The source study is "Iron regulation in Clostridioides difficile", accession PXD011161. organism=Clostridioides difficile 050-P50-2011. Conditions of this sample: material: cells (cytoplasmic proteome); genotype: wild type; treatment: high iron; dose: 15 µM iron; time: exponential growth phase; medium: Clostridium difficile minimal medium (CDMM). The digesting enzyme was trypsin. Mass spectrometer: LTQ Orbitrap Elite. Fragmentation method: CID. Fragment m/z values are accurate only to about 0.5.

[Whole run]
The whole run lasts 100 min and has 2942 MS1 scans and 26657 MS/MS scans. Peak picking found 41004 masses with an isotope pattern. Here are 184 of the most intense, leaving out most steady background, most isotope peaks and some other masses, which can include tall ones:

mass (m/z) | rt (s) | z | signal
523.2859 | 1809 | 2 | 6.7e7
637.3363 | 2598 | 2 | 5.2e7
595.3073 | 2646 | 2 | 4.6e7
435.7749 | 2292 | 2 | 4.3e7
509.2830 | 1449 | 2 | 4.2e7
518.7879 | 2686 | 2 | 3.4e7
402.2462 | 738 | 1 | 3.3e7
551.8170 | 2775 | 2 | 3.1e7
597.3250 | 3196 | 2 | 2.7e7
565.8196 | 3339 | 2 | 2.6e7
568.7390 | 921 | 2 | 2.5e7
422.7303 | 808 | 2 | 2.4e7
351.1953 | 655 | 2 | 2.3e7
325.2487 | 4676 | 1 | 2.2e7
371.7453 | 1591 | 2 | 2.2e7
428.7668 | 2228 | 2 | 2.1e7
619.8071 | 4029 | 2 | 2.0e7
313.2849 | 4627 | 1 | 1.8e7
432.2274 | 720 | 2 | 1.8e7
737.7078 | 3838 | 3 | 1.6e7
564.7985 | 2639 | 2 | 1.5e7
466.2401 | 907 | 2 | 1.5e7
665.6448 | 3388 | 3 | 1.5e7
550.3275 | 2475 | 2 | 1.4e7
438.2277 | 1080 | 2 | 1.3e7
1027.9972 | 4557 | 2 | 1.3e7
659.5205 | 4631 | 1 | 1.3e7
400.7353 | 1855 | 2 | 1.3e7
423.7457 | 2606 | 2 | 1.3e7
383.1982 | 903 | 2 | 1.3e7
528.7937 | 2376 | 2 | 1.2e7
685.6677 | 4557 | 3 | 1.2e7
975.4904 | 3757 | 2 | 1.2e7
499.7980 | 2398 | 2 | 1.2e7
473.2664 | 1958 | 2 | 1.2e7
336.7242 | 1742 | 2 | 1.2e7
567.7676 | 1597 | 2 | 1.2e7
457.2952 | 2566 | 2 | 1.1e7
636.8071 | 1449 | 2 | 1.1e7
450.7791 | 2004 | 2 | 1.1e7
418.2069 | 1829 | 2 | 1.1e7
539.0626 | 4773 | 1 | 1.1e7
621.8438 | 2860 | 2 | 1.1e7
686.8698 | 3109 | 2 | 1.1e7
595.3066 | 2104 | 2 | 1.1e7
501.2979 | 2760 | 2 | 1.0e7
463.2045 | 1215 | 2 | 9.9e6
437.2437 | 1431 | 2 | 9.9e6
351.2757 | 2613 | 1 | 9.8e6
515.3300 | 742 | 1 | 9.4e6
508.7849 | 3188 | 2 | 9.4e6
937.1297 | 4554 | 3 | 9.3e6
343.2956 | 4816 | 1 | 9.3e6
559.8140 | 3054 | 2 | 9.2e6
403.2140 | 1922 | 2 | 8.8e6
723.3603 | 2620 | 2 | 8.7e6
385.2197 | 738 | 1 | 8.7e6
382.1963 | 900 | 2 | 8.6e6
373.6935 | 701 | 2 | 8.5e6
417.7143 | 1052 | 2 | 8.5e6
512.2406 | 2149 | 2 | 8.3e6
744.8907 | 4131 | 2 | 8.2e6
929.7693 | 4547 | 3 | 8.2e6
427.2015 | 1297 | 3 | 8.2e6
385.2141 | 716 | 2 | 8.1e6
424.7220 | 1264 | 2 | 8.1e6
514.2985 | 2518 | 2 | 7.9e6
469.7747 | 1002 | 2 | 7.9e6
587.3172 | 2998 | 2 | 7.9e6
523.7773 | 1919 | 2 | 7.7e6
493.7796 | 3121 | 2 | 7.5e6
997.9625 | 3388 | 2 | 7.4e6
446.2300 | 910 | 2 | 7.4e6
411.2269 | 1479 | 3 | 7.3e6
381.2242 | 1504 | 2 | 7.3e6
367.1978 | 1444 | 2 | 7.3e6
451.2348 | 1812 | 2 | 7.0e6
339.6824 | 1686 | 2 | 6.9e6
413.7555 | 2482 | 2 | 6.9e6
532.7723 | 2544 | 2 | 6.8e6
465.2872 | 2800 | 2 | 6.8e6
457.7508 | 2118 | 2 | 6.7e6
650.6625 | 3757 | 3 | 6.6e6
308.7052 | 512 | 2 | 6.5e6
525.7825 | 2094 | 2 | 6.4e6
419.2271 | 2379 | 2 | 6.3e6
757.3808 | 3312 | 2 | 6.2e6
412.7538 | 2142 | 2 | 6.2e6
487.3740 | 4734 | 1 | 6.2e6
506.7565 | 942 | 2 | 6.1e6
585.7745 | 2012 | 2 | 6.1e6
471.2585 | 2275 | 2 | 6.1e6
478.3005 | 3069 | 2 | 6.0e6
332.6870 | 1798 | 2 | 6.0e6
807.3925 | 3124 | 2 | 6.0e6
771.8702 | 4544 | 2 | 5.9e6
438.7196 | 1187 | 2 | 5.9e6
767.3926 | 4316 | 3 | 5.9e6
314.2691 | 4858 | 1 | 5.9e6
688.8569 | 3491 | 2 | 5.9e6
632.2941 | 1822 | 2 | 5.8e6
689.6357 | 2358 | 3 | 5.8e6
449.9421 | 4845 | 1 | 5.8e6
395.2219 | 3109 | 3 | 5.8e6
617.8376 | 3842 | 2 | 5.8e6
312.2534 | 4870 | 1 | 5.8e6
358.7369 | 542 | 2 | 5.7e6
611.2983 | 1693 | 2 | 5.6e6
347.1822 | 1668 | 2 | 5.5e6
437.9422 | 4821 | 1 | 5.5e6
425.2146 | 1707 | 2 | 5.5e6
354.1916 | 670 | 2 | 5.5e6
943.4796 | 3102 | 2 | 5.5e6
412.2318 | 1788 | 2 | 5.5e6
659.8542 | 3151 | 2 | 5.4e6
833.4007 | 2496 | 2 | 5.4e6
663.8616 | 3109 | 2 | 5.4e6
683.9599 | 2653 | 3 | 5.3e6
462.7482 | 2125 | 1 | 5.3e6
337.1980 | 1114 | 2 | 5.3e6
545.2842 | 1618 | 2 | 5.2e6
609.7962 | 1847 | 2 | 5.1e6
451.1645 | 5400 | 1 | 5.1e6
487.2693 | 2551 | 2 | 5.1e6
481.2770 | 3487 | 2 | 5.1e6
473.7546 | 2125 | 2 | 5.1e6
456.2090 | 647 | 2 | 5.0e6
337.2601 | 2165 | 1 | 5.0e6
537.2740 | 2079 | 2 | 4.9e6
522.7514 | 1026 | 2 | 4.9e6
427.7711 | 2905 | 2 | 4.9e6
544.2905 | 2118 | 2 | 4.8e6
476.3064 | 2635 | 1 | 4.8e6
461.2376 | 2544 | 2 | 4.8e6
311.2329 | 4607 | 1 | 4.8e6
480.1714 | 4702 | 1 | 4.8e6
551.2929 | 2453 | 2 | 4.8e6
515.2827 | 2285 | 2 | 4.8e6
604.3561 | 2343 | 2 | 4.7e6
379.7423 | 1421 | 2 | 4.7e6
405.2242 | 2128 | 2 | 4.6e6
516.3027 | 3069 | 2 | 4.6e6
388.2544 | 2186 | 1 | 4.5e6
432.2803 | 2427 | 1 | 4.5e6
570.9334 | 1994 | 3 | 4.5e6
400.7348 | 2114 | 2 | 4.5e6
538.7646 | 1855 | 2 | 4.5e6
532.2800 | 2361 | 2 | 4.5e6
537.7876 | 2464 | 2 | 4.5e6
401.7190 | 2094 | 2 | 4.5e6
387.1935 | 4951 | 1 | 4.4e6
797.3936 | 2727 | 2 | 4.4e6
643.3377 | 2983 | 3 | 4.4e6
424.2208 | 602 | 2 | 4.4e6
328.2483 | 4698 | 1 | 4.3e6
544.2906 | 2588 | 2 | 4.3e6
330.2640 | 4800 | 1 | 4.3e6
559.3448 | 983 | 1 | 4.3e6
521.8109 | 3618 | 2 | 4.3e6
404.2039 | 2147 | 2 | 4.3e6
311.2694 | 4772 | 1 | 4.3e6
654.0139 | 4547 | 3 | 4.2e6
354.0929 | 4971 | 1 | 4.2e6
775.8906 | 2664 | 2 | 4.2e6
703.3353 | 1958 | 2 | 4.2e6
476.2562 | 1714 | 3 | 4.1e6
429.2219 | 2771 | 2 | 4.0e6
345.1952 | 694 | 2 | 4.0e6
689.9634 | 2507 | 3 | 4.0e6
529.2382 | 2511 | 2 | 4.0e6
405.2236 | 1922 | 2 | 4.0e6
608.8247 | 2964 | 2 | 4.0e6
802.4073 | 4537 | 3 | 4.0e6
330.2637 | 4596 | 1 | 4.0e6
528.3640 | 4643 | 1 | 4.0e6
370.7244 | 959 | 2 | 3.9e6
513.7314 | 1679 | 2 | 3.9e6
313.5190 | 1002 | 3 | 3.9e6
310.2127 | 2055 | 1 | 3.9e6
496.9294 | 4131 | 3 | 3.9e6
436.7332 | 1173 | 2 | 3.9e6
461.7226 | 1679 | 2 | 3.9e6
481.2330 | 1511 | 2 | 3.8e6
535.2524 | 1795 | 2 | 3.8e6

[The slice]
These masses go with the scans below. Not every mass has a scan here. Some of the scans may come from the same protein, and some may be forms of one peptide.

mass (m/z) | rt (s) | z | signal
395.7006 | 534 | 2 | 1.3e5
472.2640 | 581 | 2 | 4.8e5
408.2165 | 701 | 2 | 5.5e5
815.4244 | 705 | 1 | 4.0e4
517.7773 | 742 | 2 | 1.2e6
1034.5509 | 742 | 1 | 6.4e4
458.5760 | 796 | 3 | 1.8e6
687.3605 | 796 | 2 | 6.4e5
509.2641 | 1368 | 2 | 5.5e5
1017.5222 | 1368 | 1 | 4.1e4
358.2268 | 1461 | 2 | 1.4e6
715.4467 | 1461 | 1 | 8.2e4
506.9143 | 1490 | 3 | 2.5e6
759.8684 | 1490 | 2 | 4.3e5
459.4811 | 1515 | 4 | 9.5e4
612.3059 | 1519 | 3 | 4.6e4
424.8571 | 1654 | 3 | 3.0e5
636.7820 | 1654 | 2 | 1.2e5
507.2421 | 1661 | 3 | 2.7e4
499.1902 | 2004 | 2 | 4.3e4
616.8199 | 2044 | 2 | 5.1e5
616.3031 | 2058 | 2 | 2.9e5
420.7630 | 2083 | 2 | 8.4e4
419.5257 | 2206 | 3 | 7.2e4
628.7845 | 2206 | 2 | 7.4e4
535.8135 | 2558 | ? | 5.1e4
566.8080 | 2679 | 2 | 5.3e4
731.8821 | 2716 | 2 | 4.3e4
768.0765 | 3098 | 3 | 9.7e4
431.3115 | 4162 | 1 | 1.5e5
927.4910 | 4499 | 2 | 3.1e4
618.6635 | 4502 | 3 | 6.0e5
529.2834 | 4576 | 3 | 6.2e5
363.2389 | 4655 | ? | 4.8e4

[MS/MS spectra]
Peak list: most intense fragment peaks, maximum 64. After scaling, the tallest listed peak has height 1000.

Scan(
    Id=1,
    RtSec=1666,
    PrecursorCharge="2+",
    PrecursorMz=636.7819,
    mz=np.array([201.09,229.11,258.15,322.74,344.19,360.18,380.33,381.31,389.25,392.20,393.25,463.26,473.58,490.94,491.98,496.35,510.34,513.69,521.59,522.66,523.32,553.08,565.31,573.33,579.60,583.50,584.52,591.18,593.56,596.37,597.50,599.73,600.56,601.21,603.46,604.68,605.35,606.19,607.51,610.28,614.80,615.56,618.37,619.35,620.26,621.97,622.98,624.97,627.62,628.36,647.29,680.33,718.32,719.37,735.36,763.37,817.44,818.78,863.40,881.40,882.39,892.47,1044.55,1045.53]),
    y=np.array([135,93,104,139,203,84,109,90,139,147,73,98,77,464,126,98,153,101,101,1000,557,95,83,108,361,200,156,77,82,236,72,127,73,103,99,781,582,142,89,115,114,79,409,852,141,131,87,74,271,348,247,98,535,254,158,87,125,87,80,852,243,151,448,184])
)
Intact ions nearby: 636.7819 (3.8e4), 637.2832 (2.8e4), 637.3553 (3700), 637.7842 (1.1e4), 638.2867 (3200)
Interpretation: DIYYAHEM(ox)SK
Confidence: confident
Lower-ranked matches: none found
Protein: Penicillin-binding protein 1A (BN1095_480013, A0A069A6Z7)
What each peak is: 201.09 [a2] | 229.11 [b2] | 392.20 [b3] | 510.34 [y4] | 522.66 [y8 2+] | 579.60 [y9 2+] | 647.29 [y5] | 718.32 [y6] | 719.37 [y6 M+1] | 735.36 [a6] | 763.37 [b6] | 863.40 [y7-H2O] | 881.40 [y7] | 882.39 [y7 M+1] | 892.47 [b7] | 1044.55 [y8] | 1045.53 [y8 M+1]

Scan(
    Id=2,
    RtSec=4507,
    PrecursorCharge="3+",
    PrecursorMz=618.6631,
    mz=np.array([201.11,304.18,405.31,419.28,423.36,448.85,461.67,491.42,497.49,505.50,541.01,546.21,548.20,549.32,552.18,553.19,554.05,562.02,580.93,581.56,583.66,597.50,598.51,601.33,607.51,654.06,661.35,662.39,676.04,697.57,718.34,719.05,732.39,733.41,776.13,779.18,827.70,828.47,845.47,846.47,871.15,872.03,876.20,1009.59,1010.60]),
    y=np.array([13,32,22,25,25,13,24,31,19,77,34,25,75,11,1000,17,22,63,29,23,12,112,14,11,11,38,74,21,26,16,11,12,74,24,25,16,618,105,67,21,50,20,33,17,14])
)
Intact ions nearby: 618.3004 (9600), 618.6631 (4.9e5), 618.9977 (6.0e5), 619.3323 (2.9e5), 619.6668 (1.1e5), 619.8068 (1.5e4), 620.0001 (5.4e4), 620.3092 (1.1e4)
Interpretation: ISPYLQHAVIAIEDER
Confidence: confident
Lower-ranked matches: none found
Protein: Penicillin-binding protein 1A (BN1095_480013, A0A069A6Z7)
What each peak is: 201.11 [b2] | 304.18 [y2] | 419.28 [y3] | 423.36 [y7 2+] | 505.50 [b9 2+] | 548.20 [y4] | 549.32 [y4 M+1] | 552.18 [y14 3+] | 562.02 [b10 2+] | 597.50 [b11 2+] | 654.06 [b12 2+] | 661.35 [y5] | 662.39 [y5 M+1] | 732.39 [y6] | 733.41 [y6 M+1] | 776.13 [b14 2+] | 827.70 [y14 2+] | 845.47 [y7] | 846.47 [y7 M+1] | 871.15 [y15 2+] | 1009.59 [b9] | 1010.60 [b9 M+1]

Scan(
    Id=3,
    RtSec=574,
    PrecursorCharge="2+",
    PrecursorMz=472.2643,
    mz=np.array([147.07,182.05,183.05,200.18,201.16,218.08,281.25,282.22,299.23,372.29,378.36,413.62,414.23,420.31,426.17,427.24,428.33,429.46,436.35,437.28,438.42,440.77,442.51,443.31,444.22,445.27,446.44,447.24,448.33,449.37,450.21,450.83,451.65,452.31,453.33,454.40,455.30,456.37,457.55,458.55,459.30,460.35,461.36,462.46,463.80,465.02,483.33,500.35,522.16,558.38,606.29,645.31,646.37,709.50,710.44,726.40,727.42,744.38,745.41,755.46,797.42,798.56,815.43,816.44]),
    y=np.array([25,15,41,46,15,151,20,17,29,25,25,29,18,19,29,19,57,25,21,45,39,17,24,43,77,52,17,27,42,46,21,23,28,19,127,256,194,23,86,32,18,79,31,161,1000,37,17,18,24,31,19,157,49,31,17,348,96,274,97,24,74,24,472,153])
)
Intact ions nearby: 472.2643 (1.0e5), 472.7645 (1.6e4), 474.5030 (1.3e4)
Interpretation: KAVSNPEAK
Confidence: confident
Lower-ranked matches: none found
Protein: Penicillin-binding protein 1A (BN1095_480013, A0A069A6Z7)
What each peak is: 147.07 [y1] | 183.05 [b2-NH3] | 218.08 [y2] | 299.23 [b3] | 426.17 [y4-H2O] | 444.22 [y4] | 558.38 [y5] | 645.31 [y6] | 646.37 [y6 M+1] | 726.40 [b7] | 727.42 [b7 M+1] | 744.38 [y7] | 745.41 [y7 M+1] | 815.43 [y8] | 816.44 [y8 M+1]

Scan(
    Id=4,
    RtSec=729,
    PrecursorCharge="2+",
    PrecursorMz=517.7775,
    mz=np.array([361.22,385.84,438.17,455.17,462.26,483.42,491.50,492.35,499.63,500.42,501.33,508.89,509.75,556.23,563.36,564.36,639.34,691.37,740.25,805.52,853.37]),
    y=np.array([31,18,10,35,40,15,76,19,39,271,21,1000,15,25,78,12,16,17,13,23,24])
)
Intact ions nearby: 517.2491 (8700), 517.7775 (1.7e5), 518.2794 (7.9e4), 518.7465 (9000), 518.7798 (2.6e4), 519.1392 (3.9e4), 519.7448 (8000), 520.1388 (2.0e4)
Interpretation: QTNQTTTIK
Confidence: confident
Lower-ranked matches: none found
Protein: Penicillin-binding protein 1A (BN1095_480013, A0A069A6Z7)
What each peak is: 361.22 [y3] | 455.17 [b4-NH3] | 462.26 [y4] | 508.89 [precursor-H2O 2+] | 556.23 [b5-NH3] | 563.36 [y5] | 564.36 [y5 M+1] | 805.52 [y7]

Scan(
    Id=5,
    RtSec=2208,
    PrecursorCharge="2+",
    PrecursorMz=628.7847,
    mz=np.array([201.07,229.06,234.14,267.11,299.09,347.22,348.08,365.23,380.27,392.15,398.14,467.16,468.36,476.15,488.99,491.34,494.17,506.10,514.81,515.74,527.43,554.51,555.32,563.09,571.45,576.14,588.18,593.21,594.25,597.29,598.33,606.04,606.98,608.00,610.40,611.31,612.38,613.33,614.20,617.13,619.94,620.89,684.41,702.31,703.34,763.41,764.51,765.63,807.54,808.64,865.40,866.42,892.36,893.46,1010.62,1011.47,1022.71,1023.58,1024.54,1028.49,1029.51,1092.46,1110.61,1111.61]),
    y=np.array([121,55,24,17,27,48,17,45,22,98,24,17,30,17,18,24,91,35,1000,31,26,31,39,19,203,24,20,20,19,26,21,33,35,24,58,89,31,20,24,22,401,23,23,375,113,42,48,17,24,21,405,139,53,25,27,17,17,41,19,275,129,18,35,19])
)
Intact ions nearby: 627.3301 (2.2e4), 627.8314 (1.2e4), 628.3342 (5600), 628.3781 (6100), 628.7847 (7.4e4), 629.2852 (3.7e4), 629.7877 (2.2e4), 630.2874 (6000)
Against scan 1, the neutral mass is about 15.99 Da lighter. Recurring here: that scan's b2, b3, b6 and b7. Moved by the same mass, divided by the ion's charge: that scan's y4 to 494.17, y6 to 702.31, y7 to 865.40, y8 to 1028.49, y8 2+ to 514.81.
Interpretation: DIYYAHEMSK
Confidence: confident
Lower-ranked matches: none found
Protein: Penicillin-binding protein 1A (BN1095_480013, A0A069A6Z7)
What each peak is: 201.07 [a2] | 229.06 [b2] | 234.14 [y2] | 347.22 [y3-H2O] | 365.23 [y3] | 392.15 [b3] | 494.17 [y4] | 514.81 [y8 2+] | 555.32 [b4] | 571.45 [y9 2+] | 614.20 [y5-NH3] | 619.94 [precursor-H2O 2+] | 684.41 [y6-H2O] | 702.31 [y6] | 703.34 [y6 M+1] | 763.41 [b6] | 865.40 [y7] | 866.42 [y7 M+1] | 892.36 [b7] | 893.46 [b7 M+1] | 1023.58 [b8] | 1024.54 [b8 M+1] | 1028.49 [y8] | 1029.51 [y8 M+1] | 1092.46 [b9-H2O] | 1110.61 [b9] | 1111.61 [b9 M+1]

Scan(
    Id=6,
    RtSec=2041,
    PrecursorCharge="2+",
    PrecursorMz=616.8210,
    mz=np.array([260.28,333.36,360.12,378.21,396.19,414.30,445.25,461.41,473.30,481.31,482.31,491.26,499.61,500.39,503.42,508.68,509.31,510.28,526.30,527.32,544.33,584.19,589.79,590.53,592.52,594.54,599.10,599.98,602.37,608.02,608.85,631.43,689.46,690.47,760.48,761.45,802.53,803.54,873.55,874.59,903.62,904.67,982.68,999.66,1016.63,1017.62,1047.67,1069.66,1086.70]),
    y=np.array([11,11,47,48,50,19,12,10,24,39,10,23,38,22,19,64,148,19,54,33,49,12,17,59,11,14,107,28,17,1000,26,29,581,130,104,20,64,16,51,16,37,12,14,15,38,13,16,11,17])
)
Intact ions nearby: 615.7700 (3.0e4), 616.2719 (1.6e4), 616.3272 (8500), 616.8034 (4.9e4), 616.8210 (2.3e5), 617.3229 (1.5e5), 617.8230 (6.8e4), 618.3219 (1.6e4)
Interpretation: QGGSTIPMQVSK
Confidence: confident
Lower-ranked matches: none found
Protein: Penicillin-binding protein 1A (BN1095_480013, A0A069A6Z7)
What each peak is: 526.30 [b6-H2O] | 544.33 [b6] | 608.02 [precursor-H2O 2+] | 689.46 [y6] | 690.47 [y6 M+1] | 802.53 [y7] | 803.54 [y7 M+1] | 903.62 [y8] | 904.67 [y8 M+1]

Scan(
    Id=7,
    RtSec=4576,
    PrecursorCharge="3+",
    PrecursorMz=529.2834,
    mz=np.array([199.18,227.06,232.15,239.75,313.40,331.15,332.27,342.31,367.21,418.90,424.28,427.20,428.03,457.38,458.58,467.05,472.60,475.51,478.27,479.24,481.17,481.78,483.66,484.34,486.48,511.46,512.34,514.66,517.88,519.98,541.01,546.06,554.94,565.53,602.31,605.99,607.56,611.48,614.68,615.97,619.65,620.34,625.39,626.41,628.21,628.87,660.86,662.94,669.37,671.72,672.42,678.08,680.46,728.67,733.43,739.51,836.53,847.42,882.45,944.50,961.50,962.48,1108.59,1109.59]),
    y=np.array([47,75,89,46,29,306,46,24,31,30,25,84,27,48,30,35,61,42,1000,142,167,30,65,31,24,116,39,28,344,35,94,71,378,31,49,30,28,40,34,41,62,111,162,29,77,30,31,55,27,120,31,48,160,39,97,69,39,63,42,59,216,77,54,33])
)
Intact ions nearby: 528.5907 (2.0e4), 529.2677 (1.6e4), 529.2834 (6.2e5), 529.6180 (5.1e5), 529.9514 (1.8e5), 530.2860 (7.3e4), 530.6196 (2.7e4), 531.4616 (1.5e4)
Interpretation: ILETYLNNFFVGR
Confidence: confident
Lower-ranked matches: none found
Protein: Penicillin-binding protein 1A (BN1095_480013, A0A069A6Z7)
What each peak is: 199.18 [a2] | 232.15 [y2] | 331.15 [y3] | 367.21 [b6 2+] | 424.28 [b7 2+] | 427.20 [y7 2+] | 457.38 [b4] | 478.27 [y4] | 479.24 [y4 M+1] | 481.17 [b8 2+] | 554.94 [b9 2+] | 565.53 [y9 2+] | 602.31 [b5-H2O] | 615.97 [y10 2+] | 620.34 [b5] | 625.39 [y5] | 626.41 [y5 M+1] | 680.46 [y11 2+] | 733.43 [b6] | 739.51 [y6] | 847.42 [b7] | 944.50 [b8-NH3] | 961.50 [b8] | 962.48 [b8 M+1] | 1108.59 [b9] | 1109.59 [b9 M+1]

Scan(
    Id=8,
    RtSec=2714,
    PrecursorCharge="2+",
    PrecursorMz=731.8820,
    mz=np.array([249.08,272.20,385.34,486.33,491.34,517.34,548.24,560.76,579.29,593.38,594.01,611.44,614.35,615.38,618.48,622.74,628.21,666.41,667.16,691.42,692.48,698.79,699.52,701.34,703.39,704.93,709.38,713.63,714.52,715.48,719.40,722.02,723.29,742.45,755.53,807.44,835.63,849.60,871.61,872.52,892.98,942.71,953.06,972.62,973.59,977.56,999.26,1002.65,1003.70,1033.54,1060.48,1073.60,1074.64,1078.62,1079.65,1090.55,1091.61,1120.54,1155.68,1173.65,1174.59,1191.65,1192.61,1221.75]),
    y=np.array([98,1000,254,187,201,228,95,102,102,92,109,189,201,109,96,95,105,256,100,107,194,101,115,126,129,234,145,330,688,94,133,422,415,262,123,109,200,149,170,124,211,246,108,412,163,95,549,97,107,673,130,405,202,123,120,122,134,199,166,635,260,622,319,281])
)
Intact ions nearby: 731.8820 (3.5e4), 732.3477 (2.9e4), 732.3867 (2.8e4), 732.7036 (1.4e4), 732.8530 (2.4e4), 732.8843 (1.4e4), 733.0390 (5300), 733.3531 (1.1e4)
Interpretation: M(diox)LLTTEQQTIPR
Confidence: leaning
Lower-ranked matches: none found
Protein: Penicillin-binding protein 1A (BN1095_480013, A0A069A6Z7), if the peptide is right
What each peak is: 249.08 [a2] | 272.20 [y2] | 385.34 [y3] | 486.33 [y4] | 491.34 [b4] | 594.01 [y10 2+] | 614.35 [y5] | 703.39 [b6-H2O] | 723.29 [precursor-H2O 2+] | 742.45 [y6] | 871.61 [y7] | 972.62 [y8] | 973.59 [y8 M+1] | 977.56 [b8] | 1060.48 [b9-H2O] | 1073.60 [y9] | 1074.64 [y9 M+1] | 1078.62 [b9] | 1173.65 [b10-H2O] | 1191.65 [b10] | 1192.61 [b10 M+1]

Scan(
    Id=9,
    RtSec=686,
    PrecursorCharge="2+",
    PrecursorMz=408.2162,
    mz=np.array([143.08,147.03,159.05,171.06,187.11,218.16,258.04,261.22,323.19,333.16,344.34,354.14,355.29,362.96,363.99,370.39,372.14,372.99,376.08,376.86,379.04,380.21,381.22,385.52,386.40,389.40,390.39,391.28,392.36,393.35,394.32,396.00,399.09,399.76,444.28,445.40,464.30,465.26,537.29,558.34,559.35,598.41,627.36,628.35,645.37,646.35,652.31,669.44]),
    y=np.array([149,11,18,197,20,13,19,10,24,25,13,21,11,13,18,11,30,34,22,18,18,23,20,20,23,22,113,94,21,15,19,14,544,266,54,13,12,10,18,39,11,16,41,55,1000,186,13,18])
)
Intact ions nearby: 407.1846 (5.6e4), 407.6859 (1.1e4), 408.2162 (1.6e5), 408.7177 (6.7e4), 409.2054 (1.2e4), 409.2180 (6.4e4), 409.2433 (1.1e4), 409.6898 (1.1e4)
Relative to scan 3, this peptide measures about 128.10 Da lighter. Shared peaks include scan 3's y4, y5 and y6. Moved by the same mass: that scan's b3 to 171.06 (b2 here).
Interpretation: AVSNPEAK
Confidence: confident
Lower-ranked matches: none found
Protein: Penicillin-binding protein 1A (BN1095_480013, A0A069A6Z7)
What each peak is: 143.08 [a2] | 171.06 [b2] | 323.19 [y6 2+] | 354.14 [b4-H2O] | 372.14 [b4] | 399.09 [precursor-H2O 2+] | 444.28 [y4] | 445.40 [y4 M+1] | 558.34 [y5] | 559.35 [y5 M+1] | 627.36 [y6-H2O] | 628.35 [y6-NH3] | 645.37 [y6] | 646.35 [y6 M+1]

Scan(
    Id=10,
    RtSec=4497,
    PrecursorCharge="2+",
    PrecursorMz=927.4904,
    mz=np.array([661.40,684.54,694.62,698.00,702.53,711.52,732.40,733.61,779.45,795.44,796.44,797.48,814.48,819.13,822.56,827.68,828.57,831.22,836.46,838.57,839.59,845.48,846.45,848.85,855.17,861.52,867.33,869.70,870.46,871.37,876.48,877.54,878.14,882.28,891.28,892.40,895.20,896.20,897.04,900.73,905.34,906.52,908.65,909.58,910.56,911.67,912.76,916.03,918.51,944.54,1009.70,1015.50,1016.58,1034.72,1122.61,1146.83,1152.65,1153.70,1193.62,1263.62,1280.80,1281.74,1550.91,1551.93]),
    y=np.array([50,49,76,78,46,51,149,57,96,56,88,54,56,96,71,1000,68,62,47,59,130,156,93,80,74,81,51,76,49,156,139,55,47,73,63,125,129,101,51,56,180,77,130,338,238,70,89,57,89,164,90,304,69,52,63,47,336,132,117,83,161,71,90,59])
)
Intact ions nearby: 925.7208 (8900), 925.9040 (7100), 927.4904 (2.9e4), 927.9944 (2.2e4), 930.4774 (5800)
Same neutral mass as scan 2, at another charge and at about the same time. Recurring here: that scan's b9, y5, y6, y7 and y14 2+.
Interpretation: ISPYLQHAVIAIEDER
Confidence: confident
Lower-ranked matches: none found
Protein: Penicillin-binding protein 1A (BN1095_480013, A0A069A6Z7)
What each peak is: 661.40 [y5] | 684.54 [b6-H2O] | 702.53 [b6] | 732.40 [y6] | 822.56 [b7-NH3] | 827.68 [y14 2+] | 839.59 [b7] | 845.48 [y7] | 846.45 [y7 M+1] | 910.56 [b8] | 911.67 [b8 M+1] | 918.51 [precursor-H2O 2+] | 944.54 [y8] | 1009.70 [b9] | 1015.50 [y9] | 1016.58 [y9 M+1] | 1122.61 [b10] | 1152.65 [y10] | 1153.70 [y10 M+1] | 1193.62 [b11] | 1263.62 [y11-NH3] | 1280.80 [y11] | 1281.74 [y11 M+1] | 1550.91 [b14] | 1551.93 [b14 M+1]

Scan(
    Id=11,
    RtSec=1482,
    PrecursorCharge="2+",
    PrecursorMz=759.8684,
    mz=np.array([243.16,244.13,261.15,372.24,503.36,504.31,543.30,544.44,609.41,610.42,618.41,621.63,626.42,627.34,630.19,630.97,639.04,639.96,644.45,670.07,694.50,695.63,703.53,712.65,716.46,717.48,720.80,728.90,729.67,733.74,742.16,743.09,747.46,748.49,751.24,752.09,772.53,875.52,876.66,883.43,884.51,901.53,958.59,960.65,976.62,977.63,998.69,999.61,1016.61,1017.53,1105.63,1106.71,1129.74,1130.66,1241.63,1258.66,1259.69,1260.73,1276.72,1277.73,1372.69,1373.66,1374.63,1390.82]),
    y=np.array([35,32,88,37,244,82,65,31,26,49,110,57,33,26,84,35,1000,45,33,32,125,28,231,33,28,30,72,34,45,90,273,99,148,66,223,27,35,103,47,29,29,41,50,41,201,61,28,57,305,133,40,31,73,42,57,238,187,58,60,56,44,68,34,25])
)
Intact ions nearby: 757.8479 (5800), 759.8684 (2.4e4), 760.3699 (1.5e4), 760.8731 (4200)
Interpretation: LEGNETKEDLENK
Confidence: confident
Lower-ranked matches: none found
Protein: Penicillin-binding protein 1A (BN1095_480013, A0A069A6Z7)
What each peak is: 261.15 [y2] | 372.24 [y3-H2O] | 503.36 [y4] | 504.31 [y4 M+1] | 543.30 [b5] | 544.44 [b5 M+1] | 610.42 [y10 2+] | 618.41 [y5] | 626.42 [b6-H2O] | 639.04 [y11 2+] | 644.45 [b6] | 694.50 [y12-H2O 2+] | 703.53 [y12 2+] | 747.46 [y6] | 748.49 [y6 M+1] | 751.24 [precursor-H2O 2+] | 772.53 [b7] | 875.52 [y7] | 876.66 [y7 M+1] | 883.43 [b8-H2O] | 901.53 [b8] | 958.59 [y8-H2O] | 976.62 [y8] | 977.63 [y8 M+1] | 999.61 [b9-NH3] | 1016.61 [b9] | 1017.53 [b9 M+1] | 1105.63 [y9] | 1106.71 [y9 M+1] | 1129.74 [b10] | 1130.66 [b10 M+1] | 1241.63 [b11-NH3] | 1258.66 [b11] | 1276.72 [y11] | 1277.73 [y11 M+1] | 1372.69 [b12]

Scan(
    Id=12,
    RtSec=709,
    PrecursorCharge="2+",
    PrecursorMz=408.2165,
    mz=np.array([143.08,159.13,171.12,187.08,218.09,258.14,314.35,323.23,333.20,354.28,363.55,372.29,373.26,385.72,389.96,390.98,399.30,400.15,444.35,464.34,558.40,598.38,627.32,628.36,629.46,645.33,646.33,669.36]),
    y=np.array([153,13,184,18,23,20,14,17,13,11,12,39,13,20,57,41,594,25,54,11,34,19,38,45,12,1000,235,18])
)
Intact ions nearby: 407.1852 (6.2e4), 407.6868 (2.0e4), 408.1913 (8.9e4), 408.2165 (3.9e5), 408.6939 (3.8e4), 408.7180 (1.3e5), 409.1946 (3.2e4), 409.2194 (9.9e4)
The same precursor as scan 9 and at about the same time. Shared peaks include that scan's b2, b4, y4, y5 and y6.
Interpretation: AVSNPEAK
Confidence: confident
Lower-ranked matches: none found
Protein: Penicillin-binding protein 1A (BN1095_480013, A0A069A6Z7)
What each peak is: 143.08 [a2] | 171.12 [b2] | 218.09 [y2] | 258.14 [b3] | 372.29 [b4] | 373.26 [b4 M+1] | 399.30 [precursor-H2O 2+] | 444.35 [y4] | 558.40 [y5] | 627.32 [y6-H2O] | 628.36 [y6-NH3] | 629.46 [y6-NH3 M+1] | 645.33 [y6] | 646.33 [y6 M+1]

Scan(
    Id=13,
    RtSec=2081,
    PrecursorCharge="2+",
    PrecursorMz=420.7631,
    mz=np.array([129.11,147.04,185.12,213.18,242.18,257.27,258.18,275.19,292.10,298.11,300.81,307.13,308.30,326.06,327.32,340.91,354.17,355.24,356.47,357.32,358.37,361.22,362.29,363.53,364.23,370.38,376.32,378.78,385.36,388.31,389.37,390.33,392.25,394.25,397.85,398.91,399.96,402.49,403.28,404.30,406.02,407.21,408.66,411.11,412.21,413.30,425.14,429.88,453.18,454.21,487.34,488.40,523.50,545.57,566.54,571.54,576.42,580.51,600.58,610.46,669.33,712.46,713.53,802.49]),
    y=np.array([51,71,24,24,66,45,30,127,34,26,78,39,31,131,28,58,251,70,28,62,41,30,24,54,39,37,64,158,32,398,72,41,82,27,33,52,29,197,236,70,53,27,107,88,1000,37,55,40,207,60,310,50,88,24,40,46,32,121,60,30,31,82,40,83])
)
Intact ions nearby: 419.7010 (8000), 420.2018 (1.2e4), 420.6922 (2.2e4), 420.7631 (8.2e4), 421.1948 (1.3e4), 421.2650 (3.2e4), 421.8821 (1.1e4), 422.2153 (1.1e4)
Interpretation: (pyro)-QEIVLKK
Confidence: fairly confident
Lower-ranked matches: none found
Protein: Penicillin-binding protein 1A (BN1095_480013, A0A069A6Z7)
What each peak is: 129.11 [y1-H2O] | 147.04 [y1] | 257.27 [y2-H2O] | 275.19 [y2] | 326.06 [a3] | 354.17 [b3] | 355.24 [b3 M+1] | 388.31 [y3] | 389.37 [y3 M+1] | 412.21 [precursor-H2O 2+] | 453.18 [b4] | 454.21 [b4 M+1] | 487.34 [y4] | 488.40 [y4 M+1] | 712.46 [y6-NH3] | 713.53 [y6-NH3 M+1]

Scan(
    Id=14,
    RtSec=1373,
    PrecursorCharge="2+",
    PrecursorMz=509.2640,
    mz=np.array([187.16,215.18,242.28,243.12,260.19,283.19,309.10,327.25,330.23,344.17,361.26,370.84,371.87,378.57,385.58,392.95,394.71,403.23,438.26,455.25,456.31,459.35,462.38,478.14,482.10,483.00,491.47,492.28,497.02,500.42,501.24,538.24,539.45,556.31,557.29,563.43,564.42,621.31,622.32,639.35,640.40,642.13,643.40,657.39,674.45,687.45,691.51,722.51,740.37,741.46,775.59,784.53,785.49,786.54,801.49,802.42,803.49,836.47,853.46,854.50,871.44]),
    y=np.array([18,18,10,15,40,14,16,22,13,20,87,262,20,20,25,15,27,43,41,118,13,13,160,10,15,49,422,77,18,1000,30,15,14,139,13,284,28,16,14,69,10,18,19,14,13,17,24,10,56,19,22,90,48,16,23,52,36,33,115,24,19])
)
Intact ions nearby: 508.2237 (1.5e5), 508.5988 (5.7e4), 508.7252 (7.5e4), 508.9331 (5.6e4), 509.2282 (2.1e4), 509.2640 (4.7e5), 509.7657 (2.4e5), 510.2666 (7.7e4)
Against scan 4, the neutral mass is about 17.03 Da lighter. Recurring here: scan 4's y3, y4 and y5.
Interpretation: (pyro)-QTNQTTTIK
Confidence: confident
Lower-ranked matches: none found
Protein: Penicillin-binding protein 1A (BN1095_480013, A0A069A6Z7)
What each peak is: 260.19 [y2] | 327.25 [b3] | 361.26 [y3] | 403.23 [y7 2+] | 438.26 [b4-NH3] | 455.25 [b4] | 456.31 [b4 M+1] | 462.38 [y4] | 500.42 [precursor-H2O 2+] | 556.31 [b5] | 557.29 [b5 M+1] | 563.43 [y5] | 564.42 [y5 M+1] | 639.35 [b6-H2O] | 691.51 [y6] | 740.37 [b7-H2O] | 741.46 [b7-H2O M+1] | 853.46 [b8-H2O]

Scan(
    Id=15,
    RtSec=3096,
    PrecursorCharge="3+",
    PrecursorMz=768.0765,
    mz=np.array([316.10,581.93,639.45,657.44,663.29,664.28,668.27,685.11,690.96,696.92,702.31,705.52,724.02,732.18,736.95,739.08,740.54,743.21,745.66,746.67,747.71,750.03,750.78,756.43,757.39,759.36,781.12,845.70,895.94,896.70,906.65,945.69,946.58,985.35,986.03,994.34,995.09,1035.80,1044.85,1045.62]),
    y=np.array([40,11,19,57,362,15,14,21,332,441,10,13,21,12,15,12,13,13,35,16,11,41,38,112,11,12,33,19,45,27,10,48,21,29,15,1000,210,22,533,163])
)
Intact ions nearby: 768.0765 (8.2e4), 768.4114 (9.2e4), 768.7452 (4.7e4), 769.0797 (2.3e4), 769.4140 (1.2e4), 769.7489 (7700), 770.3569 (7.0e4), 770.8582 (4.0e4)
Interpretation: DVTPVTEAVLDKQTNQTTTIK
Confidence: confident
Lower-ranked matches: none found
Protein: Penicillin-binding protein 1A (BN1095_480013, A0A069A6Z7)
What each peak is: 316.10 [b3] | 663.29 [y18 3+] | 696.92 [y19 3+] | 745.66 [y13 2+] | 781.12 [y14 2+] | 895.94 [y16 2+] | 945.69 [y17 2+] | 994.34 [y18 2+] | 1035.80 [y19-H2O 2+] | 1044.85 [y19 2+]

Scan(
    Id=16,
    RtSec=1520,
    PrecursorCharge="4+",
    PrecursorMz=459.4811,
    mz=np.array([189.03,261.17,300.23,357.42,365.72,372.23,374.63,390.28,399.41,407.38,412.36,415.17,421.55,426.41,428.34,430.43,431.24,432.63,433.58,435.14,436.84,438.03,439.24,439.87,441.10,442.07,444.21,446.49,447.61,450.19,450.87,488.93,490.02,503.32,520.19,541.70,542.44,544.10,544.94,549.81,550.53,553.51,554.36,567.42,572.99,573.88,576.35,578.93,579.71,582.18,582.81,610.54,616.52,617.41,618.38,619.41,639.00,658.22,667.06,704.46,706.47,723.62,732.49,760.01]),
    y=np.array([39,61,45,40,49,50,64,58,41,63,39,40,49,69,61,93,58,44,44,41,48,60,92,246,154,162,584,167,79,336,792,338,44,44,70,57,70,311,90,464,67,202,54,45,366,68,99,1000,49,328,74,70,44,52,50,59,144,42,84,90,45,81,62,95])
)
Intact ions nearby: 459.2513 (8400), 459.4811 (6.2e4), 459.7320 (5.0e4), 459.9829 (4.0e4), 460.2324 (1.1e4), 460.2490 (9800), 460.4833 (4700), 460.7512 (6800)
Against scan 11, the neutral mass is about 316.17 Da heavier. The peaks in common include that scan's y2, y4 and y11 2+.
Interpretation: TSKLEGNETKEDLENK
Confidence: confident
Lower-ranked matches: none found
Protein: Penicillin-binding protein 1A (BN1095_480013, A0A069A6Z7)
What each peak is: 189.03 [b2] | 261.17 [y2] | 372.23 [y3-H2O] | 390.28 [y3] | 430.43 [b8 2+ or b4] | 488.93 [y8 2+] | 503.32 [y4] | 549.81 [y14 3+] | 553.51 [y9 2+] | 578.93 [y15 3+] | 639.00 [y11 2+] | 667.06 [b12 2+] | 723.62 [b13 2+] | 760.01 [y13 2+]

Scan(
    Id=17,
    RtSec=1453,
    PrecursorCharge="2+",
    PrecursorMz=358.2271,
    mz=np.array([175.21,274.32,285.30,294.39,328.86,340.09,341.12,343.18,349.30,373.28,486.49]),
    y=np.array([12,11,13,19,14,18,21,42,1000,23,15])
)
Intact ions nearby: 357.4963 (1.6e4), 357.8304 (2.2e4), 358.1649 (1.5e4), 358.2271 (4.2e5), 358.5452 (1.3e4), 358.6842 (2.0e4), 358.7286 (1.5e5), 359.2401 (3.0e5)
Interpretation: AGTLVVR
Confidence: confident
Lower-ranked matches: none found
Protein: Penicillin-binding protein 1A (BN1095_480013, A0A069A6Z7)
What each peak is: 343.18 [b4] | 349.30 [precursor-H2O 2+] | 373.28 [y3]

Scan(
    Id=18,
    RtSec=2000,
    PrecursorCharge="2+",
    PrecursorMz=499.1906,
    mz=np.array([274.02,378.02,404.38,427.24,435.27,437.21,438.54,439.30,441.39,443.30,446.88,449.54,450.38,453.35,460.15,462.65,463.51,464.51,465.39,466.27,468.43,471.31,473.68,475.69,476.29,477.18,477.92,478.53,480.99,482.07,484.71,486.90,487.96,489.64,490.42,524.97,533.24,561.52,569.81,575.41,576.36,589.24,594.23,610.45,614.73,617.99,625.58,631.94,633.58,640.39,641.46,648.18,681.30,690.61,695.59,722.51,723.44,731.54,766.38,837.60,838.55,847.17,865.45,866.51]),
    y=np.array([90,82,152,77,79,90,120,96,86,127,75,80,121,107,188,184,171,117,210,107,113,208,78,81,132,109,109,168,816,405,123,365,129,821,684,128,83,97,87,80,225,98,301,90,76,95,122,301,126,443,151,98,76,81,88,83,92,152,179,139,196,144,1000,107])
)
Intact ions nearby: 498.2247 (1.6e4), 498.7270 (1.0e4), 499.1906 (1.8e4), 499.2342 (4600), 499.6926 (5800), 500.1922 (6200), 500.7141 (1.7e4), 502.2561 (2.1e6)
Interpretation: SFDDEGDVN
Confidence: leaning
Lower-ranked matches: none found
Protein: Gas vesicle protein (BN1095_10007, A0A031WGB5), if the peptide is right
What each peak is: 404.38 [y4] | 465.39 [b4] | 533.24 [y5] | 576.36 [b5-H2O] | 594.23 [b5] | 648.18 [y6] | 766.38 [b7] | 865.45 [b8] | 866.51 [b8 M+1]

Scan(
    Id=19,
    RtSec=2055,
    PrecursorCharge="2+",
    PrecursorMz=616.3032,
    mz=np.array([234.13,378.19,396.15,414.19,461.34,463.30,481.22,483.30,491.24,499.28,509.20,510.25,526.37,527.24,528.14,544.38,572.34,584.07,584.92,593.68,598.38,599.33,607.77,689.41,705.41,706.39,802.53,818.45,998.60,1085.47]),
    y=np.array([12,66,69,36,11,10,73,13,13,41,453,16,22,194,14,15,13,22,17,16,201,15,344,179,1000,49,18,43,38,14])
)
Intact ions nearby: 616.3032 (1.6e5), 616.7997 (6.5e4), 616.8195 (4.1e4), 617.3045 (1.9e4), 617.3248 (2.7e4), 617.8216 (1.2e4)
Interpretation: (pyro)-QGGSTIPM(ox)QVSK
Confidence: fairly confident
Lower-ranked matches: none found
Protein: Penicillin-binding protein 1A (BN1095_480013, A0A069A6Z7)
What each peak is: 234.13 [y2] | 396.15 [b5-H2O] | 414.19 [b5] | 461.34 [y4] | 499.28 [a6] | 509.20 [b6-H2O] | 527.24 [b6] | 528.14 [b6 M+1] | 607.77 [precursor-H2O 2+] | 705.41 [y6] | 706.39 [y6 M+1] | 818.45 [y7] | 998.60 [b10] | 1085.47 [b11]

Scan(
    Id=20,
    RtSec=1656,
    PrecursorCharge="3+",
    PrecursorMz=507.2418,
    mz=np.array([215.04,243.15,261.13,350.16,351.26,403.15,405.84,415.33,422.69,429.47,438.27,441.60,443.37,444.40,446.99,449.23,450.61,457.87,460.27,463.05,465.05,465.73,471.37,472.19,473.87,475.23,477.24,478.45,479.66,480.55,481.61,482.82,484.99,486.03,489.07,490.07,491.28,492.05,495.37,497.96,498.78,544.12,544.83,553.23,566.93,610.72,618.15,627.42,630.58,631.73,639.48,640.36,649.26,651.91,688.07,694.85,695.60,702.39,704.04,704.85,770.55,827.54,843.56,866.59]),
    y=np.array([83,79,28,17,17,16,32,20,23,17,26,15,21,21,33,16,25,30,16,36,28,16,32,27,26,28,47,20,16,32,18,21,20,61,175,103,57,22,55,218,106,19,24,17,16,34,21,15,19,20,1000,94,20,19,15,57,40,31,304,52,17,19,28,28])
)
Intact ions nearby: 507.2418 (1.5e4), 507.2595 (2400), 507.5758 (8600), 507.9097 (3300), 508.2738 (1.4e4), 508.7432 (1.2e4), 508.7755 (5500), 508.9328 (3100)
Against scan 16, this peptide measures about 315.19 Da lighter. The peaks in common include that scan's y2, y8 2+ and y11 2+.
Interpretation: LEGN(deam)ETKEDLENK
Confidence: confident
Lower-ranked matches: none found
Protein: Penicillin-binding protein 1A (BN1095_480013, A0A069A6Z7)
What each peak is: 215.04 [a2] | 261.13 [y2] | 415.33 [b4] | 438.27 [y7 2+] | 489.07 [y8 2+] | 639.48 [y11 2+] | 704.04 [y12 2+]

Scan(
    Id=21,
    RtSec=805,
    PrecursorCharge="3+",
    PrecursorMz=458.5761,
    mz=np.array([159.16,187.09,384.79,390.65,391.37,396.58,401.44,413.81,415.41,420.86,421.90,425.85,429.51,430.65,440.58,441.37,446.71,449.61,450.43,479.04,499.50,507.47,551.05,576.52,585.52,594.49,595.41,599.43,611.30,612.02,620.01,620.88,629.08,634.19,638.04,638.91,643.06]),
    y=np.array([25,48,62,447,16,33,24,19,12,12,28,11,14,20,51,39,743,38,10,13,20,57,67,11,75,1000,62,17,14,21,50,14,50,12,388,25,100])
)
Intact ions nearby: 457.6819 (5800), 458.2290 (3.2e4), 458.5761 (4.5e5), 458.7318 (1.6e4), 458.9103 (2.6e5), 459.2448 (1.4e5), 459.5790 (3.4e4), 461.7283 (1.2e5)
Interpretation: VSSSGNTNKPINR
Confidence: confident
Lower-ranked matches: none found
Protein: Penicillin-binding protein 1A (BN1095_480013, A0A069A6Z7)
What each peak is: 159.16 [a2] | 187.09 [b2] | 421.90 [y7 2+] | 499.50 [y4] | 507.47 [y9 2+] | 551.05 [y10 2+] | 594.49 [y11 2+] | 638.04 [y12 2+]

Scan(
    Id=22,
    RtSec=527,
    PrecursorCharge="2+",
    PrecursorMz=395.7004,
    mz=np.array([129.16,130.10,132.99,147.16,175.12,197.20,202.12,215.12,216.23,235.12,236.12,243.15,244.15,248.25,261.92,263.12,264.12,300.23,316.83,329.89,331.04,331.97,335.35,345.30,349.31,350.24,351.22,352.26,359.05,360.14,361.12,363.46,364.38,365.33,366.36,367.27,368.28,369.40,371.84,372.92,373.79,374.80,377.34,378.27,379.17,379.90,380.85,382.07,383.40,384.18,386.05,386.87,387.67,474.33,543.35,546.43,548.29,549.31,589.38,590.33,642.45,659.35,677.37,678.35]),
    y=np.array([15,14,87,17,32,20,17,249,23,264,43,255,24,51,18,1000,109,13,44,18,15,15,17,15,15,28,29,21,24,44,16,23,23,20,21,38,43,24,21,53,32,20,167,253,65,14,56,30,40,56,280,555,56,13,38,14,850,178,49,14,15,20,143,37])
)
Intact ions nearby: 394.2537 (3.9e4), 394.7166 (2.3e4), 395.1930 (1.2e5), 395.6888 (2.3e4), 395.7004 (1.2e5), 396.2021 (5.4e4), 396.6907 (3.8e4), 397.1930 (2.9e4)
Against scan 11, the neutral mass is about 728.34 Da lighter. The peaks in common include that scan's b5. Shifted by that mass: that scan's y8 to 248.25 (y2 here), y9 to 377.34 (y3 here), y11 to 548.29 (y5 here).
Interpretation: LEGNETK
Confidence: confident
Lower-ranked matches: none found
Protein: Penicillin-binding protein 1A (BN1095_480013, A0A069A6Z7)
What each peak is: 215.12 [a2] | 243.15 [b2] | 248.25 [y2] | 377.34 [y3] | 386.87 [precursor-H2O 2+] | 543.35 [b5] | 548.29 [y5] | 549.31 [y5 M+1] | 677.37 [y6] | 678.35 [y6 M+1]

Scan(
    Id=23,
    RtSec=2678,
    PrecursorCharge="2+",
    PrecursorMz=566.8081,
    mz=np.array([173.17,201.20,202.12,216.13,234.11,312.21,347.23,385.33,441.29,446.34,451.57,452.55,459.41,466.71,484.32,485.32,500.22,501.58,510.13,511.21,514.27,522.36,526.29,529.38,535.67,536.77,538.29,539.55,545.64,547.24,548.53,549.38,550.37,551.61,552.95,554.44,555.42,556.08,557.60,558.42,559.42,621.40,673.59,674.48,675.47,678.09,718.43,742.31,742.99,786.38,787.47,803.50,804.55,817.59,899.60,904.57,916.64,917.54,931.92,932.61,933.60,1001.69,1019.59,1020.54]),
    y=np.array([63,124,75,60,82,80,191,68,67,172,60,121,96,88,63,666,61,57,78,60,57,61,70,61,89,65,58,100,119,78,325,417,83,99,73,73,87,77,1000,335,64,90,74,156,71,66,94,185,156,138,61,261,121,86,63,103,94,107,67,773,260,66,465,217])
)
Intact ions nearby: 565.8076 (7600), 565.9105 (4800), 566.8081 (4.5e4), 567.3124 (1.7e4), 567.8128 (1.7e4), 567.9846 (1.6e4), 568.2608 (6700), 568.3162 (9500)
Interpretation: ISEEDIVISK
Confidence: confident
Lower-ranked matches: none found
Protein: Gas vesicle protein (BN1095_10007, A0A031WGB5)
What each peak is: 173.17 [a2] | 201.20 [b2] | 216.13 [y2-H2O] | 234.11 [y2] | 312.21 [b3-H2O] | 347.23 [y3] | 441.29 [b4-H2O] | 446.34 [y4] | 459.41 [b4] | 466.71 [y8 2+] | 557.60 [precursor-H2O 2+] | 674.48 [y6] | 675.47 [y6 M+1] | 786.38 [b7] | 787.47 [b7 M+1] | 803.50 [y7] | 804.55 [y7 M+1] | 899.60 [b8] | 932.61 [y8] | 933.60 [y8 M+1] | 1001.69 [y9-H2O] | 1019.59 [y9] | 1020.54 [y9 M+1]

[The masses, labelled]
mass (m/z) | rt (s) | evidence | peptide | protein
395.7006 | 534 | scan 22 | LEGNETK | Penicillin-binding protein 1A (A0A069A6Z7)
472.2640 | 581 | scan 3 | KAVSNPEAK | Penicillin-binding protein 1A (A0A069A6Z7)
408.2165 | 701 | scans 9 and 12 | AVSNPEAK | Penicillin-binding protein 1A (A0A069A6Z7)
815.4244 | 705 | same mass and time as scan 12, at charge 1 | AVSNPEAK | Penicillin-binding protein 1A (A0A069A6Z7)
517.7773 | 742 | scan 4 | QTNQTTTIK | Penicillin-binding protein 1A (A0A069A6Z7)
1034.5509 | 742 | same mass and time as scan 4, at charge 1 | QTNQTTTIK | Penicillin-binding protein 1A (A0A069A6Z7)
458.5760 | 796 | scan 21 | VSSSGNTNKPINR | Penicillin-binding protein 1A (A0A069A6Z7)
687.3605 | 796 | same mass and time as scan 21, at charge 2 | VSSSGNTNKPINR | Penicillin-binding protein 1A (A0A069A6Z7)
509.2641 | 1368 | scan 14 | (pyro)-QTNQTTTIK | Penicillin-binding protein 1A (A0A069A6Z7)
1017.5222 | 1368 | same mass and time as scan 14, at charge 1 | (pyro)-QTNQTTTIK | Penicillin-binding protein 1A (A0A069A6Z7)
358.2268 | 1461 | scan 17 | AGTLVVR | Penicillin-binding protein 1A (A0A069A6Z7)
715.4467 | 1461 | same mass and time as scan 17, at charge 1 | AGTLVVR | Penicillin-binding protein 1A (A0A069A6Z7)
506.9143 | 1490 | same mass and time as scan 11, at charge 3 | LEGNETKEDLENK | Penicillin-binding protein 1A (A0A069A6Z7)
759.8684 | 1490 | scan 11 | LEGNETKEDLENK | Penicillin-binding protein 1A (A0A069A6Z7)
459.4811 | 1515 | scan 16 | TSKLEGNETKEDLENK | Penicillin-binding protein 1A (A0A069A6Z7)
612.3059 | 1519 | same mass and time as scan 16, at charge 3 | TSKLEGNETKEDLENK | Penicillin-binding protein 1A (A0A069A6Z7)
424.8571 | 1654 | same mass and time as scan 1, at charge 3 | DIYYAHEM(ox)SK | Penicillin-binding protein 1A (A0A069A6Z7)
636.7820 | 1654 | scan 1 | DIYYAHEM(ox)SK | Penicillin-binding protein 1A (A0A069A6Z7)
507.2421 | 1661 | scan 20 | LEGN(deam)ETKEDLENK | Penicillin-binding protein 1A (A0A069A6Z7)
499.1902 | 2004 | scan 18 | SFDDEGDVN (uncertain) | Gas vesicle protein (A0A031WGB5), if the peptide is right
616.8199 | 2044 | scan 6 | QGGSTIPMQVSK | Penicillin-binding protein 1A (A0A069A6Z7)
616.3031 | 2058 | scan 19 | (pyro)-QGGSTIPM(ox)QVSK | Penicillin-binding protein 1A (A0A069A6Z7)
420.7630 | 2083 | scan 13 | (pyro)-QEIVLKK | Penicillin-binding protein 1A (A0A069A6Z7)
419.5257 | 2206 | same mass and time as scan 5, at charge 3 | DIYYAHEMSK | Penicillin-binding protein 1A (A0A069A6Z7)
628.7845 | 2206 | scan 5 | DIYYAHEMSK | Penicillin-binding protein 1A (A0A069A6Z7)
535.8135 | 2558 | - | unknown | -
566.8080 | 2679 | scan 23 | ISEEDIVISK | Gas vesicle protein (A0A031WGB5)
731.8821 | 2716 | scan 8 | M(diox)LLTTEQQTIPR (uncertain) | Penicillin-binding protein 1A (A0A069A6Z7), if the peptide is right
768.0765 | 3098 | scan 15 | DVTPVTEAVLDKQTNQTTTIK | Penicillin-binding protein 1A (A0A069A6Z7)
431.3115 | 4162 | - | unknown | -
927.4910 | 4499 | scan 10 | ISPYLQHAVIAIEDER | Penicillin-binding protein 1A (A0A069A6Z7)
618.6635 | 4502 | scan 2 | ISPYLQHAVIAIEDER | Penicillin-binding protein 1A (A0A069A6Z7)
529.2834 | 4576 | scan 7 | ILETYLNNFFVGR | Penicillin-binding protein 1A (A0A069A6Z7)
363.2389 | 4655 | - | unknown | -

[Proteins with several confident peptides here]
- Scans 1, 2, 3, 4, 5, 6, 7, 9, 10, 11, 12, 13, 14, 15, 16, 17, 19, 20, 21 and 22: 14 peptides of Penicillin-binding protein 1A (BN1095_480013, A0A069A6Z7). These scans cover residues 17-29, 81-101, 125-140, 165-176, 192-201, 208-220, 263-278, 320-335 and 338-344 of its 897 residues. Scan 8 may belong here too.